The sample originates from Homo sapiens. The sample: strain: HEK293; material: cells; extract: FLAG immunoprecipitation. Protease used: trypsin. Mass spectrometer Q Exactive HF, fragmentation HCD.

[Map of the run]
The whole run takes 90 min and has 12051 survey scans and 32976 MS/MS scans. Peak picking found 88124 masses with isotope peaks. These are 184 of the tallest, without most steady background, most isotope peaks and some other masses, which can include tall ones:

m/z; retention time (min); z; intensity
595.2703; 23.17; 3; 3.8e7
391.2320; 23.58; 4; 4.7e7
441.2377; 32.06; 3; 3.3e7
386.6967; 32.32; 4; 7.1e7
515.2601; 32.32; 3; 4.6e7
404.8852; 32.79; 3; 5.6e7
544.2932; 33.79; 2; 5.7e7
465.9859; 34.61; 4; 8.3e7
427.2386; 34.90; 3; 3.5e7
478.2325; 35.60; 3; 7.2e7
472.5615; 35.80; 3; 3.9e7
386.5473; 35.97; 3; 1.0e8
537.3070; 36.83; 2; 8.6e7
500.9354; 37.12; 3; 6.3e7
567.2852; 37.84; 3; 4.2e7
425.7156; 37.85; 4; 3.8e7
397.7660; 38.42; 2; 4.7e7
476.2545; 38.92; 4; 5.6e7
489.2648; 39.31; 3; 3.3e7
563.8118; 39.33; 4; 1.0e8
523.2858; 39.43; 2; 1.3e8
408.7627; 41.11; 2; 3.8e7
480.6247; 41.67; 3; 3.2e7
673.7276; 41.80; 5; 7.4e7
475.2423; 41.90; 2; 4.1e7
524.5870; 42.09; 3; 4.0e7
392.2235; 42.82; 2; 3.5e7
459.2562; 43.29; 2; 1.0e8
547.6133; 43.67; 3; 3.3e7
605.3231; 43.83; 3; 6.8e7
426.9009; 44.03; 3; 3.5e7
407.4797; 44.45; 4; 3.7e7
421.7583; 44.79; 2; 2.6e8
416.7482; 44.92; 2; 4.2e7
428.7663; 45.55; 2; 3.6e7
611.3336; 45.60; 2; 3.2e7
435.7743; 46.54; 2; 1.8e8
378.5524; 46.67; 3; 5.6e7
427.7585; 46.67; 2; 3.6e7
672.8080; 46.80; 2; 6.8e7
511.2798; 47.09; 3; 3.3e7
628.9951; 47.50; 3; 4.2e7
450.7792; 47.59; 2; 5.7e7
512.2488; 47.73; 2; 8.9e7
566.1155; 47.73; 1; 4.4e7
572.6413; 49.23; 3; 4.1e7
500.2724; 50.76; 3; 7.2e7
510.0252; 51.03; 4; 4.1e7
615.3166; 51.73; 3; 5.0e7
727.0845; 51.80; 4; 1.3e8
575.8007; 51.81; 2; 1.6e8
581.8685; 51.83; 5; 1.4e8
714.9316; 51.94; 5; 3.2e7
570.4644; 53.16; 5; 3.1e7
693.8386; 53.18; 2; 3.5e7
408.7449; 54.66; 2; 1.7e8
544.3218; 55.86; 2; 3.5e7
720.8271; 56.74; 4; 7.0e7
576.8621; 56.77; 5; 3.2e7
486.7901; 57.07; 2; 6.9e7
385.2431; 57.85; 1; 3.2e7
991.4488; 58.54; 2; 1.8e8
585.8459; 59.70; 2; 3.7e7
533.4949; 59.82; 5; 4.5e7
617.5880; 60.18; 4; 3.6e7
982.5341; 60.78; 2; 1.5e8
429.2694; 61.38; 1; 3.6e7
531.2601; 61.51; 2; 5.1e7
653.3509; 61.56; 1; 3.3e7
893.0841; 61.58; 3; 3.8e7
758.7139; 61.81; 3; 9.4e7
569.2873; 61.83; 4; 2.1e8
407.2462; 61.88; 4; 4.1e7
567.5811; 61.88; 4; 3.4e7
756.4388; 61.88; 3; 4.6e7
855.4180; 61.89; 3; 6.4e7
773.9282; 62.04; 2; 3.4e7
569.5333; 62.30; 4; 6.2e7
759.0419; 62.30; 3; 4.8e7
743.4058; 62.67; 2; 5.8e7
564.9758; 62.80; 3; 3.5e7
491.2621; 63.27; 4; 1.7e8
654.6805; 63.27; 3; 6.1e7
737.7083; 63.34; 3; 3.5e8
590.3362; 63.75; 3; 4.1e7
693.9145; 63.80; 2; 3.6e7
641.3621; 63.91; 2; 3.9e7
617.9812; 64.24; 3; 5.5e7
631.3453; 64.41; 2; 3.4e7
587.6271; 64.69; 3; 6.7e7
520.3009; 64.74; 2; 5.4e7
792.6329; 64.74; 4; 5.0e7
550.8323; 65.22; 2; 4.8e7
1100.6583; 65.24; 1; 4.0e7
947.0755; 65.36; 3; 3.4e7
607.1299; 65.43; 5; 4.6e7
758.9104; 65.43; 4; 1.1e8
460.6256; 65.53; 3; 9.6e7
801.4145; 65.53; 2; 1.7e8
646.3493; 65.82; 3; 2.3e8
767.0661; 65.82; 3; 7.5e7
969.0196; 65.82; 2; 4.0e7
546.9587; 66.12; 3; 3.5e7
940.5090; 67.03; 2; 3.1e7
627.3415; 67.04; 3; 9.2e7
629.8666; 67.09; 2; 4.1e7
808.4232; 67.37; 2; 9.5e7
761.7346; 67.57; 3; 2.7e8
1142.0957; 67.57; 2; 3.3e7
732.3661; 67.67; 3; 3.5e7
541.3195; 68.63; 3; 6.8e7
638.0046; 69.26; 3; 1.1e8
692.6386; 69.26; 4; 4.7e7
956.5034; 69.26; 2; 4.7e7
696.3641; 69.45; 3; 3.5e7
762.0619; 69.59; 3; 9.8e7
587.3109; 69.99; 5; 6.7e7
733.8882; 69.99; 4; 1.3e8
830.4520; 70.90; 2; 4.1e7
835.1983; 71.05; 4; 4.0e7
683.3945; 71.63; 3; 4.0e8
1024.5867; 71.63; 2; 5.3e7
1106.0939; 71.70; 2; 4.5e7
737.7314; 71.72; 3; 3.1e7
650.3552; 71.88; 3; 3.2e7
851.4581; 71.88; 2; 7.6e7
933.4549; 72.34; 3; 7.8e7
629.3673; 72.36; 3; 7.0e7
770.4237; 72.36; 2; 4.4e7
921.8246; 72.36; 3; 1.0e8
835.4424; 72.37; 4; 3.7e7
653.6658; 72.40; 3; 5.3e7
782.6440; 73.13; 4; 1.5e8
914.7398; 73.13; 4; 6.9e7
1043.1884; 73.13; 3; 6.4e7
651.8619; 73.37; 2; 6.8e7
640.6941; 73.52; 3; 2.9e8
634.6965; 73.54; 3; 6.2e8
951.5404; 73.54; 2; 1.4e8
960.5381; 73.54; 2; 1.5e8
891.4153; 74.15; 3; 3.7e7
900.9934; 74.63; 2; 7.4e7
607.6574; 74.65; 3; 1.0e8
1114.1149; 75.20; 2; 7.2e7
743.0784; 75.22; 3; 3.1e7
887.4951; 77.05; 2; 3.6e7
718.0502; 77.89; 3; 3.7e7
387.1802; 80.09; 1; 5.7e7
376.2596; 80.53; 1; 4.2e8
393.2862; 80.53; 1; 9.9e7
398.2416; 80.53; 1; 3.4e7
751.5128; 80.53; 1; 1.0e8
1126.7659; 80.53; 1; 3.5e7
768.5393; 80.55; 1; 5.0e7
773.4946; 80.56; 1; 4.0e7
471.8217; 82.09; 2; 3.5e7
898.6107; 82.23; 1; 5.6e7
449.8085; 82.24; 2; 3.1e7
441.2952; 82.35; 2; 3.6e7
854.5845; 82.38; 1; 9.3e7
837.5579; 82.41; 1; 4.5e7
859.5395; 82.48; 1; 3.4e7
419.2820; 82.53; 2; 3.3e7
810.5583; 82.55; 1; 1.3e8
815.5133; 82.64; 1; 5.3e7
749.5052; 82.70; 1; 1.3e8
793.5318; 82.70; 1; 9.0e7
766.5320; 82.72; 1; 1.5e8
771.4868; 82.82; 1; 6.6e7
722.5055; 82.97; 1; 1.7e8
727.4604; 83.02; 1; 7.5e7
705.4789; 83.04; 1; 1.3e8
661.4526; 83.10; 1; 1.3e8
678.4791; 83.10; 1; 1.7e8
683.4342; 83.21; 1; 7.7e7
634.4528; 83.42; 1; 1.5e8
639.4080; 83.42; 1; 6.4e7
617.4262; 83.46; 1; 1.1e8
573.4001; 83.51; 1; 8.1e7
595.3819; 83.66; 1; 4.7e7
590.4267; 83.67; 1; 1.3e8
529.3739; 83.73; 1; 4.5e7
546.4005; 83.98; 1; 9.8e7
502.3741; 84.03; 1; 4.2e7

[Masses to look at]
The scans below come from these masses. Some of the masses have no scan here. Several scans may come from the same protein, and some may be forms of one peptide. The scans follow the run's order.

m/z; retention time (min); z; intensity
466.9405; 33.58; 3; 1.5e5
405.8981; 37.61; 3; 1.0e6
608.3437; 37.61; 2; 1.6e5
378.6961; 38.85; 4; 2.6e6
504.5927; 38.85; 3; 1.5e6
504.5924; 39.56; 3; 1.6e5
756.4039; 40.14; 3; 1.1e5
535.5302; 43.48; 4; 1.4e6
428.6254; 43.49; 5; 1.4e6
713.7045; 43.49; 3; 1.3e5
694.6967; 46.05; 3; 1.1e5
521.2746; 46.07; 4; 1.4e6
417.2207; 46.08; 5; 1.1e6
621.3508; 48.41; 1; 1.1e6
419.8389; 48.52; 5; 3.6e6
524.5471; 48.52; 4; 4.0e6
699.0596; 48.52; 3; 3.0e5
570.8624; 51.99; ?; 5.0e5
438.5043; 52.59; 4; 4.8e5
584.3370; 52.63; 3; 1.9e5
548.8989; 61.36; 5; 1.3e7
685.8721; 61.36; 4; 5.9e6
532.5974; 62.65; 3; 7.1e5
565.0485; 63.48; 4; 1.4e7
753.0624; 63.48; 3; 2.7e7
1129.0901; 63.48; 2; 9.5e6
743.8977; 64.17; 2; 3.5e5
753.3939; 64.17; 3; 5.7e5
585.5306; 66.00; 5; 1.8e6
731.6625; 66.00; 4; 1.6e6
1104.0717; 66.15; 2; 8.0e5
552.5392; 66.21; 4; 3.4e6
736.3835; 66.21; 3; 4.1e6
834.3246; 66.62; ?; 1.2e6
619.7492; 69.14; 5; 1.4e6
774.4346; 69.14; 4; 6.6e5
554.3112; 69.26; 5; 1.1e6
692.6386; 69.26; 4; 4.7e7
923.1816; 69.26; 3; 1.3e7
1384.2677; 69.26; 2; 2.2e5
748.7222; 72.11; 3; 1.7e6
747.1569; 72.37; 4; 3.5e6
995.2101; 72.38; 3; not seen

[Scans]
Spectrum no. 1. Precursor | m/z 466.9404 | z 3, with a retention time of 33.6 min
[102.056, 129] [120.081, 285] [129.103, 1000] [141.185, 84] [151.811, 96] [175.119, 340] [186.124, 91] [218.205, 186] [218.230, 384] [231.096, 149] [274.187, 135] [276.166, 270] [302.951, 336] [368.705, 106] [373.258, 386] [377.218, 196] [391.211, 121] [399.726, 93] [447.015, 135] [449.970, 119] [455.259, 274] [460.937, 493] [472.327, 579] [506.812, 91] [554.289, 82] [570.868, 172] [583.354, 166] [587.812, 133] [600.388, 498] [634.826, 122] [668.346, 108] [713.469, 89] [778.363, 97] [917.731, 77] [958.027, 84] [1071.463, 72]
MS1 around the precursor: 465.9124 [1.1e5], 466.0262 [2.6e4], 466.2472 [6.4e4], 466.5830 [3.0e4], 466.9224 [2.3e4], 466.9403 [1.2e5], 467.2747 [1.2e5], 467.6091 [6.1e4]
Peak assignments:
175.119  y1
274.187  y2
373.258  y3
472.327  y4
600.388  y5
713.469  y6
506.812  y9++
570.868  y10++
583.354  y5-NH3
554.289  b5-H2O
668.346  b6-H2O
391.211  b7-H2O++
102.056  a1
231.096  a2
460.937  prec-H2O+++
186.124  int KG
ID: EEKGKNIQVVVR (99%)
Protein: Kinesin-like protein KIF11 (KIF11, P52732)

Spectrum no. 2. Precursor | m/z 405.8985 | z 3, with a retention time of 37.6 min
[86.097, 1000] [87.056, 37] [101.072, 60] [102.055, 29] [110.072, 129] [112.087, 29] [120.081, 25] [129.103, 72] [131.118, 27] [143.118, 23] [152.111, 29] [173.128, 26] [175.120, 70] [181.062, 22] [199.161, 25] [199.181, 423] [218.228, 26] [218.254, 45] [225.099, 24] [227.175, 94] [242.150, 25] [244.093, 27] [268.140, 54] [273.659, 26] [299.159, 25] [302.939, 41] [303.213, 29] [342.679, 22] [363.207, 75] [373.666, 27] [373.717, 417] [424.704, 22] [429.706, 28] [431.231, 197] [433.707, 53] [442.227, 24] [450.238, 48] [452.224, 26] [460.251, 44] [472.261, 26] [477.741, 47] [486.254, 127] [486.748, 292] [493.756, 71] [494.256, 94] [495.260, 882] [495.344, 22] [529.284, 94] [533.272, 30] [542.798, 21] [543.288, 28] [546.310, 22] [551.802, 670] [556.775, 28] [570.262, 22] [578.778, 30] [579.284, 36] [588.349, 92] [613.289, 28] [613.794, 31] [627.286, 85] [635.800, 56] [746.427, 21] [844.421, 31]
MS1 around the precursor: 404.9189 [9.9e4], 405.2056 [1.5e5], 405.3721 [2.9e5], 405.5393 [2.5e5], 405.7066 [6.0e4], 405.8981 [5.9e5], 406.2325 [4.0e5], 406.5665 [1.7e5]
Peak assignments:
175.120  y1
546.310  y5
273.659  y5++
746.427  y7
373.717  y7++
431.231  y8++
495.260  y9++
551.802  y10++
227.175  b2
472.261  y4-NH3
529.284  y5-NH3
844.421  y8-NH3
486.254  y9-H2O++
486.748  y9-NH3++
542.798  y10-H2O++
543.288  y10-NH3++
199.181  a2
242.150  int LQ
244.093  int QD
86.097  imm(L/I)
101.072  imm(Q)
112.087  imm(R-NH3)
ID: ILQDSLGGRTR (99%)
Protein: Kinesin-like protein KIF11 (KIF11, P52732)

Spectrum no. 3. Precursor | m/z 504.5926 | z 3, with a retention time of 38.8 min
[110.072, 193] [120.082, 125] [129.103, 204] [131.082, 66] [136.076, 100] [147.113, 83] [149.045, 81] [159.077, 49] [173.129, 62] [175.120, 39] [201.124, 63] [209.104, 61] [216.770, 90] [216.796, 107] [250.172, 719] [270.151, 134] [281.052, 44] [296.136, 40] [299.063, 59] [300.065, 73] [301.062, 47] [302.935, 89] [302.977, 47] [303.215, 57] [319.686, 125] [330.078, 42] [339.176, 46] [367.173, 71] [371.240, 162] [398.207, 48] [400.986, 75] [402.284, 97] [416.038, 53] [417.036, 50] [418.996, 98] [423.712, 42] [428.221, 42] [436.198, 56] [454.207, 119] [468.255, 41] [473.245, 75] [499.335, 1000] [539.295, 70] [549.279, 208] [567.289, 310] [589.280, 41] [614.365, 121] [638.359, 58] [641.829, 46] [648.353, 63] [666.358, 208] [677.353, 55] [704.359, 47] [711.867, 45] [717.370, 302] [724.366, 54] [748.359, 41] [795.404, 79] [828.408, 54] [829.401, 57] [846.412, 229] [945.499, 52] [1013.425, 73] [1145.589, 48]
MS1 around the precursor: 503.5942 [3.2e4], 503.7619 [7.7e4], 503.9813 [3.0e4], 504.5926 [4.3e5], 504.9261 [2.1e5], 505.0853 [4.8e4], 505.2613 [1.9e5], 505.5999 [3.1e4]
Peak assignments:
147.113  y1
303.215  y2
402.284  y3
499.335  y4
250.172  y4++
614.365  y5
717.370  y6
846.412  y7
423.712  y7++
473.245  y8++
1145.589  y10
641.829  y11++
677.353  y12++
159.077  b2
367.173  b4
454.207  b5
567.289  b6
666.358  b7
795.404  b8
398.207  b8++
1013.425  b10
129.103  y1-H2O
828.408  y7-H2O
829.401  y7-NH3
711.867  y13-H2O++
436.198  b5-H2O
549.279  b6-H2O
648.353  b7-H2O
131.082  a2
339.176  a4
539.295  a6
638.359  a7
173.129  int SI-CO
201.124  int SI
209.104  int AH
296.136  int SAH
468.255  int DPVR
110.072  imm(H)
ID: ASAHSIVECDPVRK (99%)
Protein: Kinesin-like protein KIF11 (KIF11, P52732)

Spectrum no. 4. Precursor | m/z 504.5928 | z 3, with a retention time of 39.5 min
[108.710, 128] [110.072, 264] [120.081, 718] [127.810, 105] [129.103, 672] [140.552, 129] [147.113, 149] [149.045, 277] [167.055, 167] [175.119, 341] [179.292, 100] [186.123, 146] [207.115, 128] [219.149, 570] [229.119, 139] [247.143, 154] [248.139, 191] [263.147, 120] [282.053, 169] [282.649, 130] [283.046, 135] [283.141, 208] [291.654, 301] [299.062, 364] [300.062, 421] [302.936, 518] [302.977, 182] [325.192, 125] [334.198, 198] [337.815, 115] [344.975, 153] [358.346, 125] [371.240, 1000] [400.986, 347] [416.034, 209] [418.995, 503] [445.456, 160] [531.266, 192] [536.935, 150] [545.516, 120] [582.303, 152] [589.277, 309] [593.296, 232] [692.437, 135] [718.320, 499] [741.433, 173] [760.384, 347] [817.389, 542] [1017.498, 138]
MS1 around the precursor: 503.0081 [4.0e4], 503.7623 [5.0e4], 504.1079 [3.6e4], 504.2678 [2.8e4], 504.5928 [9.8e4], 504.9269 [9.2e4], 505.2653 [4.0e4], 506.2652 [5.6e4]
Peak assignments:
175.119  y1
371.240  y3
186.123  y3++
589.277  y5
718.320  y6
817.389  y7
1017.498  y9
248.139  b5++
582.303  b6
291.654  b6++
282.649  b6-H2O++
283.141  b6-NH3++
110.072  imm(H)
ID: KASAHSIVECDPVR (99%)
Protein: Kinesin-like protein KIF11 (KIF11, P52732)

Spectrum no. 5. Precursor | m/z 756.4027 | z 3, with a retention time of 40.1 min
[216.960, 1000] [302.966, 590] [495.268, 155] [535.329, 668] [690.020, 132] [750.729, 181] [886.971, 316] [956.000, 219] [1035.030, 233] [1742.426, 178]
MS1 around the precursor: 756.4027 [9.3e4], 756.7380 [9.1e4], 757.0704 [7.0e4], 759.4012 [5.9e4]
Peak assignments:
535.329  y9++
886.971  y15++
495.268  b5
750.729  prec-NH3+++
ID: KASAHSIVEC[+57.0215]DPVRKEVSVR (60%)
Protein: Kinesin-like protein KIF11 (KIF11, P52732), if the peptide is right

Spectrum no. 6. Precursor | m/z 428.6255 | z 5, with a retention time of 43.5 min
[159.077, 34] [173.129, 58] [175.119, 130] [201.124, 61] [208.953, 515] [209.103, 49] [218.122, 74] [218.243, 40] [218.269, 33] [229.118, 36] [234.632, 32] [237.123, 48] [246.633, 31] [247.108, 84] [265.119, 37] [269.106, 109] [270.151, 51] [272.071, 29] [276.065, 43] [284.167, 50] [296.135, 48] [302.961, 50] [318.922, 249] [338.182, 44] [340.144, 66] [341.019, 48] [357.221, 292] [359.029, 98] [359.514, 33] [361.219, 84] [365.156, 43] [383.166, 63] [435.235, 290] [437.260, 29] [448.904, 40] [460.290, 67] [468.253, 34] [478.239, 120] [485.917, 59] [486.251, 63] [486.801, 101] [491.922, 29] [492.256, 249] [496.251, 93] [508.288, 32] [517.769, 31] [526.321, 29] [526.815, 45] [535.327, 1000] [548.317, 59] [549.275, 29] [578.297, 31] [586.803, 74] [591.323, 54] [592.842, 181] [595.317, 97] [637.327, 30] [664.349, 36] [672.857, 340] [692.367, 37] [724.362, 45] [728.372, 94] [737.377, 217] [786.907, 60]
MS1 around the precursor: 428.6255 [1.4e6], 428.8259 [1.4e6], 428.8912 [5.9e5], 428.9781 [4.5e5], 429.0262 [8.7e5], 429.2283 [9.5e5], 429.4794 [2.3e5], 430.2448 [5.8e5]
Compared with scan 3, this peptide measures about 627.34 Da heavier. Recurring here: that scan's b2. Moved by the same mass, divided by the ion's charge: scan 3's y7++ to 737.377 (y12++ here), y8++ to 786.907 (y13++ here).
Peak assignments:
175.119  y1
361.219  y3
460.290  y4
486.801  y8++
535.327  y9++
357.221  y9+++
592.842  y10++
672.857  y11++
448.904  y11+++
737.377  y12++
491.922  y12+++
786.907  y13++
637.327  y16+++
159.077  b2
526.321  y9-H2O++
526.815  y9-NH3++
664.349  y11-NH3++
728.372  y12-H2O++
549.275  b6-H2O
173.129  int SI-CO
201.124  int SI
209.103  int AH
229.118  int VE
276.065  int C[+57.0215]D
296.135  int SAH
338.182  int HSI
383.166  int SAHS
468.253  int DPVR
ID: ASAHSIVEC[+57.0215]DPVRKEVSVR (99%)
Protein: Kinesin-like protein KIF11 (KIF11, P52732)

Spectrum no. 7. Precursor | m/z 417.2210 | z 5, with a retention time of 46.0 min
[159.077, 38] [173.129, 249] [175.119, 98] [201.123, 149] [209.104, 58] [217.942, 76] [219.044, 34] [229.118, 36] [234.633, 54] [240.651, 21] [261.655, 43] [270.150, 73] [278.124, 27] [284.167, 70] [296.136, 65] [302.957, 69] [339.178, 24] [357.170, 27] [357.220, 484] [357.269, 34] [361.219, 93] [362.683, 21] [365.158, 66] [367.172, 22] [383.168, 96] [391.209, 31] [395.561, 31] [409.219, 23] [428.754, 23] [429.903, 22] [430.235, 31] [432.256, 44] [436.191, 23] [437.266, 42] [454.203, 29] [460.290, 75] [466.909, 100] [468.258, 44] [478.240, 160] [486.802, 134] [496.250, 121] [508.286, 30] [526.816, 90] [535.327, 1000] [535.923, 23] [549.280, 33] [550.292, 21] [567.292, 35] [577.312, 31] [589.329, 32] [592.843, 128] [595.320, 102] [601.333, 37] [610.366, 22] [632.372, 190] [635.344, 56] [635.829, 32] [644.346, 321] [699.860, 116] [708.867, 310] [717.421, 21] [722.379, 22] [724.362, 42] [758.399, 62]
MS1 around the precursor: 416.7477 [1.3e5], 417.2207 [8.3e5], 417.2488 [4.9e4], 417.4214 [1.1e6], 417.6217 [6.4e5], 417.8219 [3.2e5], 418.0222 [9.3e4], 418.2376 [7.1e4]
Compared with scan 6, the neutral mass is about 57.02 Da lighter. The peaks in common include that scan's b2, y1, y3, y4, y8++, y9++, y9+++ and y10++. Shifted by that mass, divided by the ion's charge: scan 6's y11++ to 644.346, y11+++ to 429.903, y12++ to 708.867, y13++ to 758.399.
Peak assignments:
175.119  y1
361.219  y3
460.290  y4
589.329  y5
717.421  y6
437.266  y7++
486.802  y8++
535.327  y9++
357.220  y9+++
592.843  y10++
395.561  y10+++
644.346  y11++
429.903  y11+++
708.867  y12++
758.399  y13++
159.077  b2
367.172  b4
454.203  b5
567.292  b6
428.754  y7-NH3++
526.816  y9-NH3++
635.344  y11-H2O++
635.829  y11-NH3++
699.860  y12-H2O++
436.191  b5-H2O
549.280  b6-H2O
339.178  a4
173.129  int SI-CO
201.123  int SI
209.104  int AH
219.044  int CD
229.118  int VE
278.124  int SAH-H2O
296.136  int SAH
383.168  int SAHS
409.219  int AHSI
468.258  int DPVR
610.366  int PVRKE
430.235  y11+++ iso1
ID: ASAHSIVECDPVRKEVSVR (98%)
Protein: Kinesin-like protein KIF11 (KIF11, P52732)

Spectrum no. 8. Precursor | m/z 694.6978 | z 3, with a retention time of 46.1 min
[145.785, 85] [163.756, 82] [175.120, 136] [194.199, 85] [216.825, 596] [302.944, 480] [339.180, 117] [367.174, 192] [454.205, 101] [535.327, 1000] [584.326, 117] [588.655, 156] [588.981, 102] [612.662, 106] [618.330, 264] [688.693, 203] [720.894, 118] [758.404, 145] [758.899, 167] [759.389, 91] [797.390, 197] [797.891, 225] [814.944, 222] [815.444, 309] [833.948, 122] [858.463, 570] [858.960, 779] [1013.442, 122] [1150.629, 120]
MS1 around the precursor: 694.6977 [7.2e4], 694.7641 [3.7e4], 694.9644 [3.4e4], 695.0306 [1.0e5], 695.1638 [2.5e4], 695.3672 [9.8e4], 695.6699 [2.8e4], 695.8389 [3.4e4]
The same neutral mass as scan 7, at another charge and at about the same time. Shared peaks include that scan's b4, b5, y1, y9++ and y13++.
Peak assignments:
175.120  y1
535.327  y9++
758.404  y13++
814.944  y14++
858.463  y15++
618.330  y16+++
367.174  b4
454.205  b5
1013.442  b10
584.326  y10-NH3++
339.180  a4
688.693  prec-H2O+++
758.899  y13++ iso1
815.444  y14++ iso1
858.960  y15++ iso1
ID: ASAHSIVECDPVRKEVSVR (90%)
Protein: Kinesin-like protein KIF11 (KIF11, P52732)

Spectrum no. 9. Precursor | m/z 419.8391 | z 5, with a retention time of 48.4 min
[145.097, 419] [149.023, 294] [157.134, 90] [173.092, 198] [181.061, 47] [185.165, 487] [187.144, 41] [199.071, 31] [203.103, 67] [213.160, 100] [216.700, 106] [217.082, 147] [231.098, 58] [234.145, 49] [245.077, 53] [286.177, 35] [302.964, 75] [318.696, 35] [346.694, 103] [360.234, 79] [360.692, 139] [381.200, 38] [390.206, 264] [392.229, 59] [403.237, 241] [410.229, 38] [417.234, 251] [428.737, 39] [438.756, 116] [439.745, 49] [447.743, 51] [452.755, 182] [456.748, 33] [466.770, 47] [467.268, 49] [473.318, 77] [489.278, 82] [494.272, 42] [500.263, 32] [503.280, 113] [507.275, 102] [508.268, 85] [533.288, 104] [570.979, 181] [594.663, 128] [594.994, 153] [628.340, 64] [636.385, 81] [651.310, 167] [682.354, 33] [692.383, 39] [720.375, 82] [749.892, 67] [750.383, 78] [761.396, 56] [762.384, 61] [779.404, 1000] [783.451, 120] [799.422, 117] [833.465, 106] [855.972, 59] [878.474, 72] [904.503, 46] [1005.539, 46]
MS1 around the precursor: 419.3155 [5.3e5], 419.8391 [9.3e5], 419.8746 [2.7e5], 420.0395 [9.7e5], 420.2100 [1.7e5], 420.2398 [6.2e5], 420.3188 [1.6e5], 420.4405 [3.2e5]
Peak assignments:
234.145  y2
682.354  y5
779.404  y6
390.206  y6++
878.474  y7
439.745  y7++
508.268  y8++
749.892  y12++
500.263  y12+++
799.422  y13++
533.288  y13+++
855.972  y14++
570.979  y14+++
594.663  y15+++
628.340  y16+++
213.160  b2
173.092  y3-H2O++
761.396  y6-H2O
762.384  y6-NH3
381.200  y6-H2O++
185.165  a2
199.071  int ES-H2O
217.082  int ES
286.177  int ITA
594.994  y15+++ iso1
ID: VITALVERTPHVPYRESK (99%)
Protein: Kinesin-like protein KIF11 (KIF11, P52732)

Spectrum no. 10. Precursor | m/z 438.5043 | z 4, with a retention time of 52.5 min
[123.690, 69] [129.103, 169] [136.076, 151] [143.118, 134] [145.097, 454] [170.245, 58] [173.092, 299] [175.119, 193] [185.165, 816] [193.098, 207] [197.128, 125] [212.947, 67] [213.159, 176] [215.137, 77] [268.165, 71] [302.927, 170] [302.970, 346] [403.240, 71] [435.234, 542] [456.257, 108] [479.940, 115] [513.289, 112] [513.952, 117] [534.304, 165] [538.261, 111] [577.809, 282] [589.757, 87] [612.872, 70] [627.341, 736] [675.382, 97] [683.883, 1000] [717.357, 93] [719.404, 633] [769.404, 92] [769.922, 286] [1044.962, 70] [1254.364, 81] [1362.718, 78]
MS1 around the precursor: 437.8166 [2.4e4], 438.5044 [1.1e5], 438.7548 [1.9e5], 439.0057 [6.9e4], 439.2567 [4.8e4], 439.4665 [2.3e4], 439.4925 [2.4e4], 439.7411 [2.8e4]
Relative to scan 9, this peptide measures about 344.17 Da lighter. The peaks in common include scan 9's b2. Shifted by that mass, divided by the ion's charge: that scan's y6 to 435.234 (y3 here), y7 to 534.304 (y4 here), y12++ to 577.809 (y9++ here), y13++ to 627.341 (y10++ here), y14++ to 683.883 (y11++ here).
Peak assignments:
175.119  y1
435.234  y3
534.304  y4
513.289  y8++
577.809  y9++
627.341  y10++
683.883  y11++
456.257  y11+++
719.404  y12++
479.940  y12+++
769.922  y13++
213.159  b2
185.165  a2
145.097  int TA-CO
173.092  int TA
197.128  int VP
215.137  int IT
136.076  imm(Y)
ID: VITALVERTPHVPYR (99%)
Protein: Kinesin-like protein KIF11 (KIF11, P52732)

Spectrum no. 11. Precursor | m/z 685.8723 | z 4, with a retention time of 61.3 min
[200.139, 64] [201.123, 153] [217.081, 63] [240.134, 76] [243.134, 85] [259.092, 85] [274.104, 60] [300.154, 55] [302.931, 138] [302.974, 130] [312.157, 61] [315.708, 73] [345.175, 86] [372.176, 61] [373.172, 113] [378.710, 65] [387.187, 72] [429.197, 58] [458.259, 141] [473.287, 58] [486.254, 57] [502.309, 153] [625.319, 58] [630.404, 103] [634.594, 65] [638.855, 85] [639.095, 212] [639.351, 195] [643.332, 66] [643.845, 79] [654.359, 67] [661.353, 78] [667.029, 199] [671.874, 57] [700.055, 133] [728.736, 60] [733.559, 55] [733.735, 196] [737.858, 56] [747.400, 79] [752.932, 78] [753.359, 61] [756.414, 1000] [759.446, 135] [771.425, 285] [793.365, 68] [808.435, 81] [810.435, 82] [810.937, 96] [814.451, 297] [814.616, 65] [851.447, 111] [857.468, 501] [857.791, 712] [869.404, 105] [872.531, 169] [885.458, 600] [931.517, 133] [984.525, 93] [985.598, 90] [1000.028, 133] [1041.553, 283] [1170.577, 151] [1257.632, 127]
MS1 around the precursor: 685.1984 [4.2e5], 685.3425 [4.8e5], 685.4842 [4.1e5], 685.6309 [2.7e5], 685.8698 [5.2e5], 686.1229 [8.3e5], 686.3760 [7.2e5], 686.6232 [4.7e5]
Peak assignments:
502.309  y5
630.404  y6
315.708  y6++
759.446  y7
872.531  y8
985.598  y9
752.932  y13++
810.435  y14++
931.517  y16++
1000.028  y17++
667.029  y17+++
700.055  y18+++
733.735  y19+++
771.425  y20+++
814.451  y21+++
857.468  y22+++
300.154  b3
429.197  b4
643.332  b6
661.353  b17+++
625.319  b6-H2O
372.176  int LEE
373.172  int KDE
810.937  y14++ iso1
ID: GLEEITVHNKDEVYQILEKGAAKR (99%)
Protein: Kinesin-like protein KIF11 (KIF11, P52732)

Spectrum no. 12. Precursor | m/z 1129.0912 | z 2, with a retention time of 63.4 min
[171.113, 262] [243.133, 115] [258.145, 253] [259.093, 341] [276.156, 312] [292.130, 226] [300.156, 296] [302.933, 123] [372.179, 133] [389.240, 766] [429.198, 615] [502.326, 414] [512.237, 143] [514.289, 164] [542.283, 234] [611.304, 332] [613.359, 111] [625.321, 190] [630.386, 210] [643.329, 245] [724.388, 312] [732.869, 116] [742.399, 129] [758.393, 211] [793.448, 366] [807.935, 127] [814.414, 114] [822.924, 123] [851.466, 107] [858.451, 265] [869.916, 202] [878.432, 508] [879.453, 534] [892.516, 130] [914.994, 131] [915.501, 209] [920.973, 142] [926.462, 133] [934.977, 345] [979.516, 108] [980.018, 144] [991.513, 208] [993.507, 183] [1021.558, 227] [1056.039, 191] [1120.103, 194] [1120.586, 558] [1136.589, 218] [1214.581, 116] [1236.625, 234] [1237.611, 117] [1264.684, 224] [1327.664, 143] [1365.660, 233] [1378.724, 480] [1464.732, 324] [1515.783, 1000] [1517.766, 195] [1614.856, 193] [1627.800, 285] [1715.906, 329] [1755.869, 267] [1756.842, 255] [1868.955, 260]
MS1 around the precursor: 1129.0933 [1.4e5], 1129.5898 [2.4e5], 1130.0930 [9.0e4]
Relative to scan 11, this peptide measures about 483.29 Da lighter. Recurring here: scan 11's b3, b4 and b6. Shifted by that mass, divided by the ion's charge: that scan's y7 to 276.156 (y2 here), y8 to 389.240 (y3 here), y17++ to 758.393 (y12++ here).
Peak assignments:
276.156  y2
389.240  y3
502.326  y4
630.386  y5
793.448  y6
892.516  y7
1021.558  y8
1136.589  y9
1264.684  y10
1378.724  y11
1515.783  y12
758.393  y12++
1614.856  y13
807.935  y13++
1715.906  y14
858.451  y14++
914.994  y15++
979.516  y16++
171.113  b2
300.156  b3
429.198  b4
542.283  b5
643.329  b6
742.399  b7
879.453  b8
993.507  b9
1236.625  b11
1365.660  b12
1464.732  b13
732.869  b13++
1627.800  b14
814.414  b14++
1755.869  b15
878.432  b15++
1868.955  b16
934.977  b16++
991.513  b17++
1056.039  b18++
258.145  y2-H2O
613.359  y5-NH3
625.321  b6-H2O
724.388  b7-H2O
869.916  b15-NH3++
926.462  b16-NH3++
514.289  a5
851.466  a8
1120.586  prec-NH3++
243.133  int LE
259.093  int EE
292.130  int YQ
372.179  int LEE
915.501  y15++ iso1
980.018  y16++ iso1
ID: GLEEITVHNKDEVYQILEK (99%)
Protein: Kinesin-like protein KIF11 (KIF11, P52732)

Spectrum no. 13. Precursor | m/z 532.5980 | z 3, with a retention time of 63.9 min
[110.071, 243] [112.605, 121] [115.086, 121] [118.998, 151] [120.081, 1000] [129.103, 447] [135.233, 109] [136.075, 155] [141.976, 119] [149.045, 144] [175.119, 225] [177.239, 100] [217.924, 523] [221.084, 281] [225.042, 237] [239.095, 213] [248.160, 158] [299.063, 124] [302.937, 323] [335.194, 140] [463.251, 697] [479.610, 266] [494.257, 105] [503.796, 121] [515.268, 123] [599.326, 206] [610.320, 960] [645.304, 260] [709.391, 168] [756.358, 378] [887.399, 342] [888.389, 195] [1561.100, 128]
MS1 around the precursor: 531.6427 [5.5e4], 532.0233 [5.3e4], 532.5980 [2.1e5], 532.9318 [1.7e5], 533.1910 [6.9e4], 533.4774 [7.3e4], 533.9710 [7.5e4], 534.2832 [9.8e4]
Peak assignments:
248.160  y2
335.194  y3
463.251  y5
610.320  y6
709.391  y7
494.257  b4
756.358  b6
887.399  b7
129.103  y1-H2O
120.081  imm(F)
136.075  imm(Y)
ID: KTYTFDMVFGASTK (99%)
Protein: Kinesin-like protein KIF11 (KIF11, P52732)

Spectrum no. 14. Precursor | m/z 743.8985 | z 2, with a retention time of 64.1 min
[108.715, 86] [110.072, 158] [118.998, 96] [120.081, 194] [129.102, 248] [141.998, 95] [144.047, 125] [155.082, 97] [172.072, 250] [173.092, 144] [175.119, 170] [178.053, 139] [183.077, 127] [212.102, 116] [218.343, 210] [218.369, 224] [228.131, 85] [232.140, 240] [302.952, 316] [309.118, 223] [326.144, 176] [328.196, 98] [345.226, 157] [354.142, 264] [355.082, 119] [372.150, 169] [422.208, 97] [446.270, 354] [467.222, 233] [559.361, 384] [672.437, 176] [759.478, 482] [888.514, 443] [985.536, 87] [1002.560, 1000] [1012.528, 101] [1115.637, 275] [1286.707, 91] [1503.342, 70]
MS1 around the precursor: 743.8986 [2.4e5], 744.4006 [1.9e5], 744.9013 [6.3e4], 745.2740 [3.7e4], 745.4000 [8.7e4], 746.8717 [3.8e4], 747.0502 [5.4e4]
Peak assignments:
175.119  y1
232.140  y2
345.226  y3
446.270  y4
559.361  y5
672.437  y6
759.478  y7
888.514  y8
1002.560  y9
1115.637  y10
1286.707  y12
372.150  b4
328.196  y3-NH3
985.536  y9-NH3
183.077  b2-H2O
354.142  b4-H2O
467.222  b5-H2O
173.092  a2
172.072  int GN
ID: EAGNINQ[+0.9840]SLLTLGR (98%)
Protein: Kinesin-like protein KIF11 (KIF11, P52732)

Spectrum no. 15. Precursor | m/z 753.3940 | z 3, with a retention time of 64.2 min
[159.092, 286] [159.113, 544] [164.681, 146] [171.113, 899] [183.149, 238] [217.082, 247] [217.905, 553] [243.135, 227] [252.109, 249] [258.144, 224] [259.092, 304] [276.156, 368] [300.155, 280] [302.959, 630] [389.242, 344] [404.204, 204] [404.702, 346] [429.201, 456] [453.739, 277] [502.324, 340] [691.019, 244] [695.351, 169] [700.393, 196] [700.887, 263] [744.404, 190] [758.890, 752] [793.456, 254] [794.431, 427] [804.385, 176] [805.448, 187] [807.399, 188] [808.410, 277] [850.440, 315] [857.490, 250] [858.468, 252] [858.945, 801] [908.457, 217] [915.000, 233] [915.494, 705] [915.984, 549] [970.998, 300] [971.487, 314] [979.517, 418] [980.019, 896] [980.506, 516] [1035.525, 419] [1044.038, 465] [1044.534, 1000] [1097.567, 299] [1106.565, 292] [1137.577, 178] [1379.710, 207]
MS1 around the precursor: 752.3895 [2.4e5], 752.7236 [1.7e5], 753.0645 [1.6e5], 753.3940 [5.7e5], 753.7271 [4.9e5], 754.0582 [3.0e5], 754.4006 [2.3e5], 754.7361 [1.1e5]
Relative to scan 12, the neutral mass is about 0.99 Da heavier. Recurring here: scan 12's b2, b3, b4, y2, y3 and y4. Shifted by that mass, divided by the ion's charge: scan 12's y6 to 794.431, y9 to 1137.577, y11 to 1379.710, y12++ to 758.890, y14++ to 858.945.
Peak assignments:
276.156  y2
389.242  y3
502.324  y4
794.431  y6
1137.577  y9
1379.710  y11
758.890  y12++
808.410  y13++
858.945  y14++
915.494  y15++
980.019  y16++
1044.534  y17++
171.113  b2
300.155  b3
429.201  b4
258.144  y2-H2O
850.440  y14-NH3++
970.998  y16-H2O++
971.487  y16-NH3++
1035.525  y17-H2O++
243.135  int LE
252.109  int HN
259.092  int EE
ID: GLEEITVHNKDEVYQ[+0.9840]ILEK (85%)
Protein: Kinesin-like protein KIF11 (KIF11, P52732)

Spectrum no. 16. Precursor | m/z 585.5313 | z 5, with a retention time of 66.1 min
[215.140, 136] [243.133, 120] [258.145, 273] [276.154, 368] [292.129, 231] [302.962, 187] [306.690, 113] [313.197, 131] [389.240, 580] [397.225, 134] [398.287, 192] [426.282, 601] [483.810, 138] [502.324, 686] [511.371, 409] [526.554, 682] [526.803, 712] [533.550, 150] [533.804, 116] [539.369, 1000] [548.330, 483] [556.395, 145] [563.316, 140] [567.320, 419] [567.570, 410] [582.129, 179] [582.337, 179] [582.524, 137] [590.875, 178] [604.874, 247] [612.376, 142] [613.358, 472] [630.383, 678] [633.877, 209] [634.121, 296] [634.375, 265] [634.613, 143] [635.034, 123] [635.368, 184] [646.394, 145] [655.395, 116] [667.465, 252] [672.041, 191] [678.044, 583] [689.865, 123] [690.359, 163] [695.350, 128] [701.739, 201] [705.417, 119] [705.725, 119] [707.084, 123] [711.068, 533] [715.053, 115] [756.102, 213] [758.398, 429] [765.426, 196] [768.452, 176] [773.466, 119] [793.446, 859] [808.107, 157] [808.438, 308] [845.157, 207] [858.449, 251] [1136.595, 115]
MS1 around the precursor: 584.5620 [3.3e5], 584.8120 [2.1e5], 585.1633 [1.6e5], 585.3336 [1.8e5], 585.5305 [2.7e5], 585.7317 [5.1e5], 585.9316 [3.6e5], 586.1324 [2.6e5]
Compared with scan 12, this peptide measures about 666.45 Da heavier. Recurring here: that scan's y2, y3, y4, y5, y6, y9, y12++ and y14++.
Peak assignments:
276.154  y2
389.240  y3
502.324  y4
630.383  y5
793.446  y6
397.225  y6++
1136.595  y9
689.865  y11++
758.398  y12++
858.449  y14++
313.197  b3
426.282  b4
539.369  b5
667.465  b6
483.810  b9++
548.330  b10++
604.874  b11++
655.395  b12++
773.466  b14++
635.034  b17+++
678.044  b18+++
711.068  b19+++
765.426  b20+++
808.107  b21+++
258.145  y2-H2O
612.376  y5-H2O
613.358  y5-NH3
306.690  y5-H2O++
646.394  b12-H2O++
398.287  a4
511.371  a5
582.129  prec-NH3^5
215.140  int IT
243.133  int LE
292.129  int YQ
635.368  b17+++ iso1
808.438  b21+++ iso1
ID: RGVIIKGLEEITVHNKDEVYQILEK (99%)
Protein: Kinesin-like protein KIF11 (KIF11, P52732)

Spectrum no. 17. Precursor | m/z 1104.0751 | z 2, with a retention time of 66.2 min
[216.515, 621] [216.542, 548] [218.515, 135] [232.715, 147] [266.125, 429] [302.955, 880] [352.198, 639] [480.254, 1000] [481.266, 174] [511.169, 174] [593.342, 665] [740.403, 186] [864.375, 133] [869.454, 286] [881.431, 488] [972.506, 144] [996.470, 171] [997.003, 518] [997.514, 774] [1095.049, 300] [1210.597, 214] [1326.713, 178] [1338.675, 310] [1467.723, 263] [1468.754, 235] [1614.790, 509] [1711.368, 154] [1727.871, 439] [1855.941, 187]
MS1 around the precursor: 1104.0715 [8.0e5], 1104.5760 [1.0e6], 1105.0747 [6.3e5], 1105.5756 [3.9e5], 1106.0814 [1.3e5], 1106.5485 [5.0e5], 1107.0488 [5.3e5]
Peak assignments:
881.431  y8
996.470  y9
1210.597  y11
1338.675  y12
1467.723  y13
1614.790  y14
1855.941  y16
997.003  y17++
352.198  b3
480.254  b4
593.342  b5
740.403  b6
869.454  b7
1326.713  b11
1727.871  b15
1095.049  prec-H2O++
266.125  int HQ
ID: TLHQIFEKLTDNGTEFSVK (99%)
Protein: Kinesin-like protein KIF11 (KIF11, P52732)

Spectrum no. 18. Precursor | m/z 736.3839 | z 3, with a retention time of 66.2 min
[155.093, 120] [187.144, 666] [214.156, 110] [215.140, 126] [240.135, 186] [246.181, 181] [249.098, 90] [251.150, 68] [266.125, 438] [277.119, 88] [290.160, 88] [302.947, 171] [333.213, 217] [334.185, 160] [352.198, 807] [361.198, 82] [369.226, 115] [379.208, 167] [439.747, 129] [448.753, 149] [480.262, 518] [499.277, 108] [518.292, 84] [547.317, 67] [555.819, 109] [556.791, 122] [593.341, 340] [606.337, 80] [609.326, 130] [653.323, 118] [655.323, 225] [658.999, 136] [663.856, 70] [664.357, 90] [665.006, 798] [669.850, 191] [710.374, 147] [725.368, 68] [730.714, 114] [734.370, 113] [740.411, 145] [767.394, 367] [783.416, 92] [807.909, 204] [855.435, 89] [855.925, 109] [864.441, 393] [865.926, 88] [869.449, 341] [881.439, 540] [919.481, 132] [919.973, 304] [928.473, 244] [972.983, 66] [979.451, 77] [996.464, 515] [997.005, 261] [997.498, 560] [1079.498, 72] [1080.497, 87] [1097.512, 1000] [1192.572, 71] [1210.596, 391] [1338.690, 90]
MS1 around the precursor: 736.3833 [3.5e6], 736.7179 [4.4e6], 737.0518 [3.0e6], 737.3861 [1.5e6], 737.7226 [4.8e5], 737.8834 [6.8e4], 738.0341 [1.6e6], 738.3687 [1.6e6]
Same neutral mass as scan 17, in a different charge state and at about the same time. Recurring here: scan 17's b5, b6, b7, y8, y9, y11, y12 and y17++.
Peak assignments:
246.181  y2
333.213  y3
609.326  y5
710.374  y6
767.394  y7
881.439  y8
996.464  y9
1097.512  y10
1210.596  y11
1338.690  y12
669.850  y12++
734.370  y13++
807.909  y14++
928.473  y16++
997.005  y17++
665.006  y17+++
215.140  b2
352.198  b3
480.262  b4
593.341  b5
740.411  b6
869.449  b7
499.277  b8++
555.819  b9++
606.337  b10++
663.856  b11++
864.441  b15++
1079.498  y10-H2O
725.368  y13-H2O++
334.185  b3-H2O
855.435  b15-H2O++
855.925  b15-NH3++
187.144  a2
730.714  prec-NH3+++
251.150  int LH
266.125  int HQ
277.119  int FE
379.208  int LHQ
664.357  b11++ iso1
997.498  y17++ iso1
1080.497  y10-H2O iso1
ID: TLHQIFEKLTDNGTEFSVK (99%)
Protein: Kinesin-like protein KIF11 (KIF11, P52732)

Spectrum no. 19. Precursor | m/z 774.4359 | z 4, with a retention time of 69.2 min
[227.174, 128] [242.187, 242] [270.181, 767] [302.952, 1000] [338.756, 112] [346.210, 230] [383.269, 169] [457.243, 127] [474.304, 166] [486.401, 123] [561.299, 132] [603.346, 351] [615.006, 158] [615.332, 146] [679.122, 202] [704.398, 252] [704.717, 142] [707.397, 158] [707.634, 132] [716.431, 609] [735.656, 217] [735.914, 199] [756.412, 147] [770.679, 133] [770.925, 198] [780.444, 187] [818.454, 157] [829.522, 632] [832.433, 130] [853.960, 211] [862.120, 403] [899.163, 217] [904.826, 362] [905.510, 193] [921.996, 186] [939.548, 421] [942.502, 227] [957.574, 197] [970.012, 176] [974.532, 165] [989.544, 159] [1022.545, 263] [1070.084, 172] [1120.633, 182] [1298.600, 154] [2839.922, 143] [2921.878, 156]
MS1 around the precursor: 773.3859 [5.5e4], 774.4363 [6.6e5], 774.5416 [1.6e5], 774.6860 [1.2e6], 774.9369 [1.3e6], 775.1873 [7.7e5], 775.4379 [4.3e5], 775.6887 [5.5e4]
Peak assignments:
346.210  y4
474.304  y5
603.346  y6
716.431  y7
829.522  y8
957.574  y9
1120.633  y10
921.996  y16++
615.006  y16+++
862.120  y23+++
904.826  y24+++
942.502  y25+++
270.181  b3
383.269  b4
939.548  b9
1070.084  y19-NH3++
242.187  a3
227.174  int II
ID: GVIIKGLEEITVHNKDEVYQILEKGAAK (90%)
Protein: Kinesin-like protein KIF11 (KIF11, P52732)

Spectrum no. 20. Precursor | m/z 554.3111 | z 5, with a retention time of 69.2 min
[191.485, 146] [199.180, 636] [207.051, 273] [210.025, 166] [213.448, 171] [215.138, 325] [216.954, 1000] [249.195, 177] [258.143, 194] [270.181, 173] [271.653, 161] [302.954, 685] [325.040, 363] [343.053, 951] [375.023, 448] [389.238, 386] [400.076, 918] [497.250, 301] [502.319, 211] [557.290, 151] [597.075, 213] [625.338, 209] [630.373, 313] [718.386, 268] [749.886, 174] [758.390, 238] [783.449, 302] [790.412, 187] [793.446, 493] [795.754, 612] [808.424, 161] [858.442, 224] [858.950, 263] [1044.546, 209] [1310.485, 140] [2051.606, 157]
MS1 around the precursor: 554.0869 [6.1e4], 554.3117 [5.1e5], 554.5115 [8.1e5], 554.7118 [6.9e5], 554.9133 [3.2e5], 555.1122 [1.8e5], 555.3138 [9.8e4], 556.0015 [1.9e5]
Against scan 16, the neutral mass is about 156.10 Da lighter. Shared peaks include that scan's y3, y4, y5, y6, y12++ and y14++. Shifted by that mass: scan 16's b4 to 270.181 (b3 here).
Peak assignments:
389.238  y3
502.319  y4
630.373  y5
793.446  y6
758.390  y12++
858.442  y14++
795.754  y20+++
270.181  b3
258.143  y2-H2O
749.886  y12-NH3++
858.950  y14++ iso1
ID: GVIIKGLEEITVHNKDEVYQILEK (90%)
Protein: Kinesin-like protein KIF11 (KIF11, P52732)

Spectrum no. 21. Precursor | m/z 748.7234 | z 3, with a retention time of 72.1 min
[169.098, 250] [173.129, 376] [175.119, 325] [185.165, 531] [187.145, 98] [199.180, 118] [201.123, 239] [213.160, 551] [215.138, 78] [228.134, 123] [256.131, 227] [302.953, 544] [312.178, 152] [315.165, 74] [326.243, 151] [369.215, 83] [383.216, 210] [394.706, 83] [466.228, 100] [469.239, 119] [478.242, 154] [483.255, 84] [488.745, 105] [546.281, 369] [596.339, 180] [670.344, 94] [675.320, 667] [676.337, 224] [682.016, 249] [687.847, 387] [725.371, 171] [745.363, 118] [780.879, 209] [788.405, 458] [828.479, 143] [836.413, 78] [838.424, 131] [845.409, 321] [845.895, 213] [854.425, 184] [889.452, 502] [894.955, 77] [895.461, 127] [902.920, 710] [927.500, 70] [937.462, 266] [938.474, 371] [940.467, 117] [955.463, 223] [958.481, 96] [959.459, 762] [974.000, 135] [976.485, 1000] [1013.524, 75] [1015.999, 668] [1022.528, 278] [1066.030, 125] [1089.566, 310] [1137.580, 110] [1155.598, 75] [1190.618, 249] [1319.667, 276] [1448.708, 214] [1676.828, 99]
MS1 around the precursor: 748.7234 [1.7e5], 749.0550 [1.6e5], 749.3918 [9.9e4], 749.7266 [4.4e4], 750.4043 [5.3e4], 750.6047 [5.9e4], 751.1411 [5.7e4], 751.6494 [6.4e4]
Peak assignments:
175.119  y1
312.178  y2
383.216  y3
546.281  y4
675.320  y5
788.405  y6
394.706  y6++
889.452  y7
976.485  y8
488.745  y8++
1089.566  y9
1190.618  y10
1319.667  y11
1448.708  y12
838.424  y14++
894.955  y15++
938.474  y16++
974.000  y17++
1022.528  y18++
682.016  y18+++
1066.030  y19++
201.123  b2
369.215  b4
1155.598  b11
958.481  y8-H2O
959.459  y8-NH3
1013.524  y18-H2O++
1137.580  b11-H2O
173.129  a2
169.098  int PA
187.145  int TL-CO
215.138  int TL
228.134  int LN
256.131  int SPA
315.165  int SLN
483.255  int PASLN
596.339  int PASLNL
895.461  y15++ iso1
ID: ISPASLNLEETLSTLEYAHR (99%)
Protein: Kinesin-like protein KIF11 (KIF11, P52732)

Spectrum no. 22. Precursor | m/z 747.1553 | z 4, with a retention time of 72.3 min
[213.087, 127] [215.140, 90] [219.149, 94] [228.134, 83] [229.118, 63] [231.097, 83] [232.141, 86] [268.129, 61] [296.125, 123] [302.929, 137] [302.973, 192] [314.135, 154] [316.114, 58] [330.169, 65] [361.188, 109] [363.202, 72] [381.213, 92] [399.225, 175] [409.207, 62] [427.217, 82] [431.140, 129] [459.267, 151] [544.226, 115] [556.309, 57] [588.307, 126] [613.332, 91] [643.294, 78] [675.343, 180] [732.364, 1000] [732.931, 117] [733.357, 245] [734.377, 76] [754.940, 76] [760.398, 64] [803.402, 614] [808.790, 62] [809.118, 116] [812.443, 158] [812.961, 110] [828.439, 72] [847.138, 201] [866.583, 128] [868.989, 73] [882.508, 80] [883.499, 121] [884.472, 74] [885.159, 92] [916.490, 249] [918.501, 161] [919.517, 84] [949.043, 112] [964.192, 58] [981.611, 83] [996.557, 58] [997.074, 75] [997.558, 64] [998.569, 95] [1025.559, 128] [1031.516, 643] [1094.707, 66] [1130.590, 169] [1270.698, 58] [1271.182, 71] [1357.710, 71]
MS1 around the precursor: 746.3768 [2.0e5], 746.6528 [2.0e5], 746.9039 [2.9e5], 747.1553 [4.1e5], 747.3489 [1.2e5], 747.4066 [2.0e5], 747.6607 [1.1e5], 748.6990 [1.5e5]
Peak assignments:
232.141  y2
459.267  y4
588.307  y5
675.343  y6
732.364  y7
803.402  y8
916.490  y9
1031.516  y10
1130.590  y11
1357.710  y13
949.043  y18++
998.569  y19++
808.790  y23+++
847.138  y24+++
918.501  y26+++
231.097  b2
613.332  y12-H2O++
213.087  b2-H2O
314.135  b3-H2O
427.217  b4-H2O
1025.559  b19-H2O++
215.140  int TI
228.134  int LN
229.118  int ID
316.114  int GEE
330.169  int TID
399.225  int VDLA
431.140  int DGEE
809.118  y23+++ iso1
ID: ETTIDGEELVKIGKLNLVDLAGSENIGR via the M+2 peak (99%)
Protein: Kinesin-like protein KIF11 (KIF11, P52732)

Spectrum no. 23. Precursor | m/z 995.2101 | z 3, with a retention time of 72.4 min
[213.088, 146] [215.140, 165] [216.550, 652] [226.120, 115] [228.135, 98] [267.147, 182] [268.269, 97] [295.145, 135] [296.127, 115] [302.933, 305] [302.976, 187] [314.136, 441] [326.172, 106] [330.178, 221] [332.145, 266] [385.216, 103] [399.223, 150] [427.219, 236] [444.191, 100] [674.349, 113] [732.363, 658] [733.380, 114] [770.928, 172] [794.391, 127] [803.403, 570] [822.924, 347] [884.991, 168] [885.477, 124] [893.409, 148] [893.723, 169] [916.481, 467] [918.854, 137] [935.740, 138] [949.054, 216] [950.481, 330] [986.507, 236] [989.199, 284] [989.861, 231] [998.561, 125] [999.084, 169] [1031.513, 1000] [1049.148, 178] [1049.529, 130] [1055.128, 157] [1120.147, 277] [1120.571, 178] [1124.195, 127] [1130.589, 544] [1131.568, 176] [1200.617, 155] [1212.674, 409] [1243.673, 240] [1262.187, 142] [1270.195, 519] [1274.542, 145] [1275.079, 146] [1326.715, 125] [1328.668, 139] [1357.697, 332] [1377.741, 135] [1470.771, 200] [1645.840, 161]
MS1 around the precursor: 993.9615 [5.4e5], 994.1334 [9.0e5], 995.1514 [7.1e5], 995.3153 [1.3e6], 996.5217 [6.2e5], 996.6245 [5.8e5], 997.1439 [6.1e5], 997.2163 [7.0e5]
Peak assignments:
732.363  y7
803.403  y8
916.481  y9
1031.513  y10
1130.589  y11
1243.673  y12
1357.697  y13
1470.771  y14
884.991  y17++
949.054  y18++
1055.128  y20++
1212.674  y23++
1270.195  y24++
1326.715  y25++
332.145  b3
1328.668  b12
213.088  b2-H2O
314.136  b3-H2O
427.219  b4-H2O
989.199  prec-H2O+++
215.140  int TI
228.135  int LN
399.223  int VDLA
ID: ETTIDGEELVKIGKLNLVDLAGSENIGR (90%)
Protein: Kinesin-like protein KIF11 (KIF11, P52732)

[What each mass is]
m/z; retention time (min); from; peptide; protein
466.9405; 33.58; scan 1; EEKGKNIQVVVR; KIF11
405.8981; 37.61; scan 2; ILQDSLGGRTR; KIF11
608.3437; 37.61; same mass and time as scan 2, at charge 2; ILQDSLGGRTR; KIF11
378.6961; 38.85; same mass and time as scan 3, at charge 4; ASAHSIVECDPVRK; KIF11
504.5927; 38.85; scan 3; ASAHSIVECDPVRK; KIF11
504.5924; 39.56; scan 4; KASAHSIVECDPVR; KIF11
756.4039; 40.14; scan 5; KASAHSIVEC[+57.0215]DPVRKEVSVR (uncertain); KIF11, if the peptide is right
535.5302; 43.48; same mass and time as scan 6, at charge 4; ASAHSIVEC[+57.0215]DPVRKEVSVR; KIF11
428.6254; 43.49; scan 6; ASAHSIVEC[+57.0215]DPVRKEVSVR; KIF11
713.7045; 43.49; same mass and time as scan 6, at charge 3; ASAHSIVEC[+57.0215]DPVRKEVSVR; KIF11
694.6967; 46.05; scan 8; ASAHSIVECDPVRKEVSVR; KIF11
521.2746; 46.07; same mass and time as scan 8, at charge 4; ASAHSIVECDPVRKEVSVR; KIF11
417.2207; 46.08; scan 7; ASAHSIVECDPVRKEVSVR; KIF11
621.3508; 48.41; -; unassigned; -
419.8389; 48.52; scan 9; VITALVERTPHVPYRESK; KIF11
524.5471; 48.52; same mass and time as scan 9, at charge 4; VITALVERTPHVPYRESK; KIF11
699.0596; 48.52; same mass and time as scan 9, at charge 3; VITALVERTPHVPYRESK; KIF11
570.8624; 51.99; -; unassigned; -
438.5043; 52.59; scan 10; VITALVERTPHVPYR; KIF11
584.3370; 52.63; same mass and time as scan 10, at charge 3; VITALVERTPHVPYR; KIF11
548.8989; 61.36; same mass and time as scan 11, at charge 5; GLEEITVHNKDEVYQILEKGAAKR; KIF11
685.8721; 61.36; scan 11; GLEEITVHNKDEVYQILEKGAAKR; KIF11
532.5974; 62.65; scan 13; KTYTFDMVFGASTK; KIF11
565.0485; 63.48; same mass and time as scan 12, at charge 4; GLEEITVHNKDEVYQILEK; KIF11
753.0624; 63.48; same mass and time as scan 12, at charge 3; GLEEITVHNKDEVYQILEK; KIF11
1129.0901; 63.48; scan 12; GLEEITVHNKDEVYQILEK; KIF11
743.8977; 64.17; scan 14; EAGNINQ[+0.9840]SLLTLGR; KIF11
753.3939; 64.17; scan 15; GLEEITVHNKDEVYQ[+0.9840]ILEK; KIF11
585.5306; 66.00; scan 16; RGVIIKGLEEITVHNKDEVYQILEK; KIF11
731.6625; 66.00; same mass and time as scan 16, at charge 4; RGVIIKGLEEITVHNKDEVYQILEK; KIF11
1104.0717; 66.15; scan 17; TLHQIFEKLTDNGTEFSVK; KIF11
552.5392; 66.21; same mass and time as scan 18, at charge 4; TLHQIFEKLTDNGTEFSVK; KIF11
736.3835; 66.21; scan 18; TLHQIFEKLTDNGTEFSVK; KIF11
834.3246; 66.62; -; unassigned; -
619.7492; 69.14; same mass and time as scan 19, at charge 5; GVIIKGLEEITVHNKDEVYQILEKGAAK; KIF11
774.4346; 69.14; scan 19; GVIIKGLEEITVHNKDEVYQILEKGAAK; KIF11
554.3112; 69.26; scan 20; GVIIKGLEEITVHNKDEVYQILEK; KIF11
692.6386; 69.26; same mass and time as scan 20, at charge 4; GVIIKGLEEITVHNKDEVYQILEK; KIF11
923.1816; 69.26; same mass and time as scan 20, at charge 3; GVIIKGLEEITVHNKDEVYQILEK; KIF11
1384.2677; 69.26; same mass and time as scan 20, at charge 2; GVIIKGLEEITVHNKDEVYQILEK; KIF11
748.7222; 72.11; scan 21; ISPASLNLEETLSTLEYAHR; KIF11
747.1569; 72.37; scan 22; ETTIDGEELVKIGKLNLVDLAGSENIGR via the M+2 peak; KIF11
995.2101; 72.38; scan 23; ETTIDGEELVKIGKLNLVDLAGSENIGR; KIF11

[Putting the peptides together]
- Scans 1, 2, 3, 4, 6, 7, 8, 9, 10, 11, 12, 13, 14, 15, 16, 17, 18, 19, 20, 21, 22 and 23: 17 peptides of Kinesin-like protein KIF11 (KIF11, P52732). These scans cover residues 13-24, 34-53, 64-77, 139-157, 192-221, 247-274, 284-315, 319-329 and 336-355 of its 1056 residues. Scan 5 may belong here too.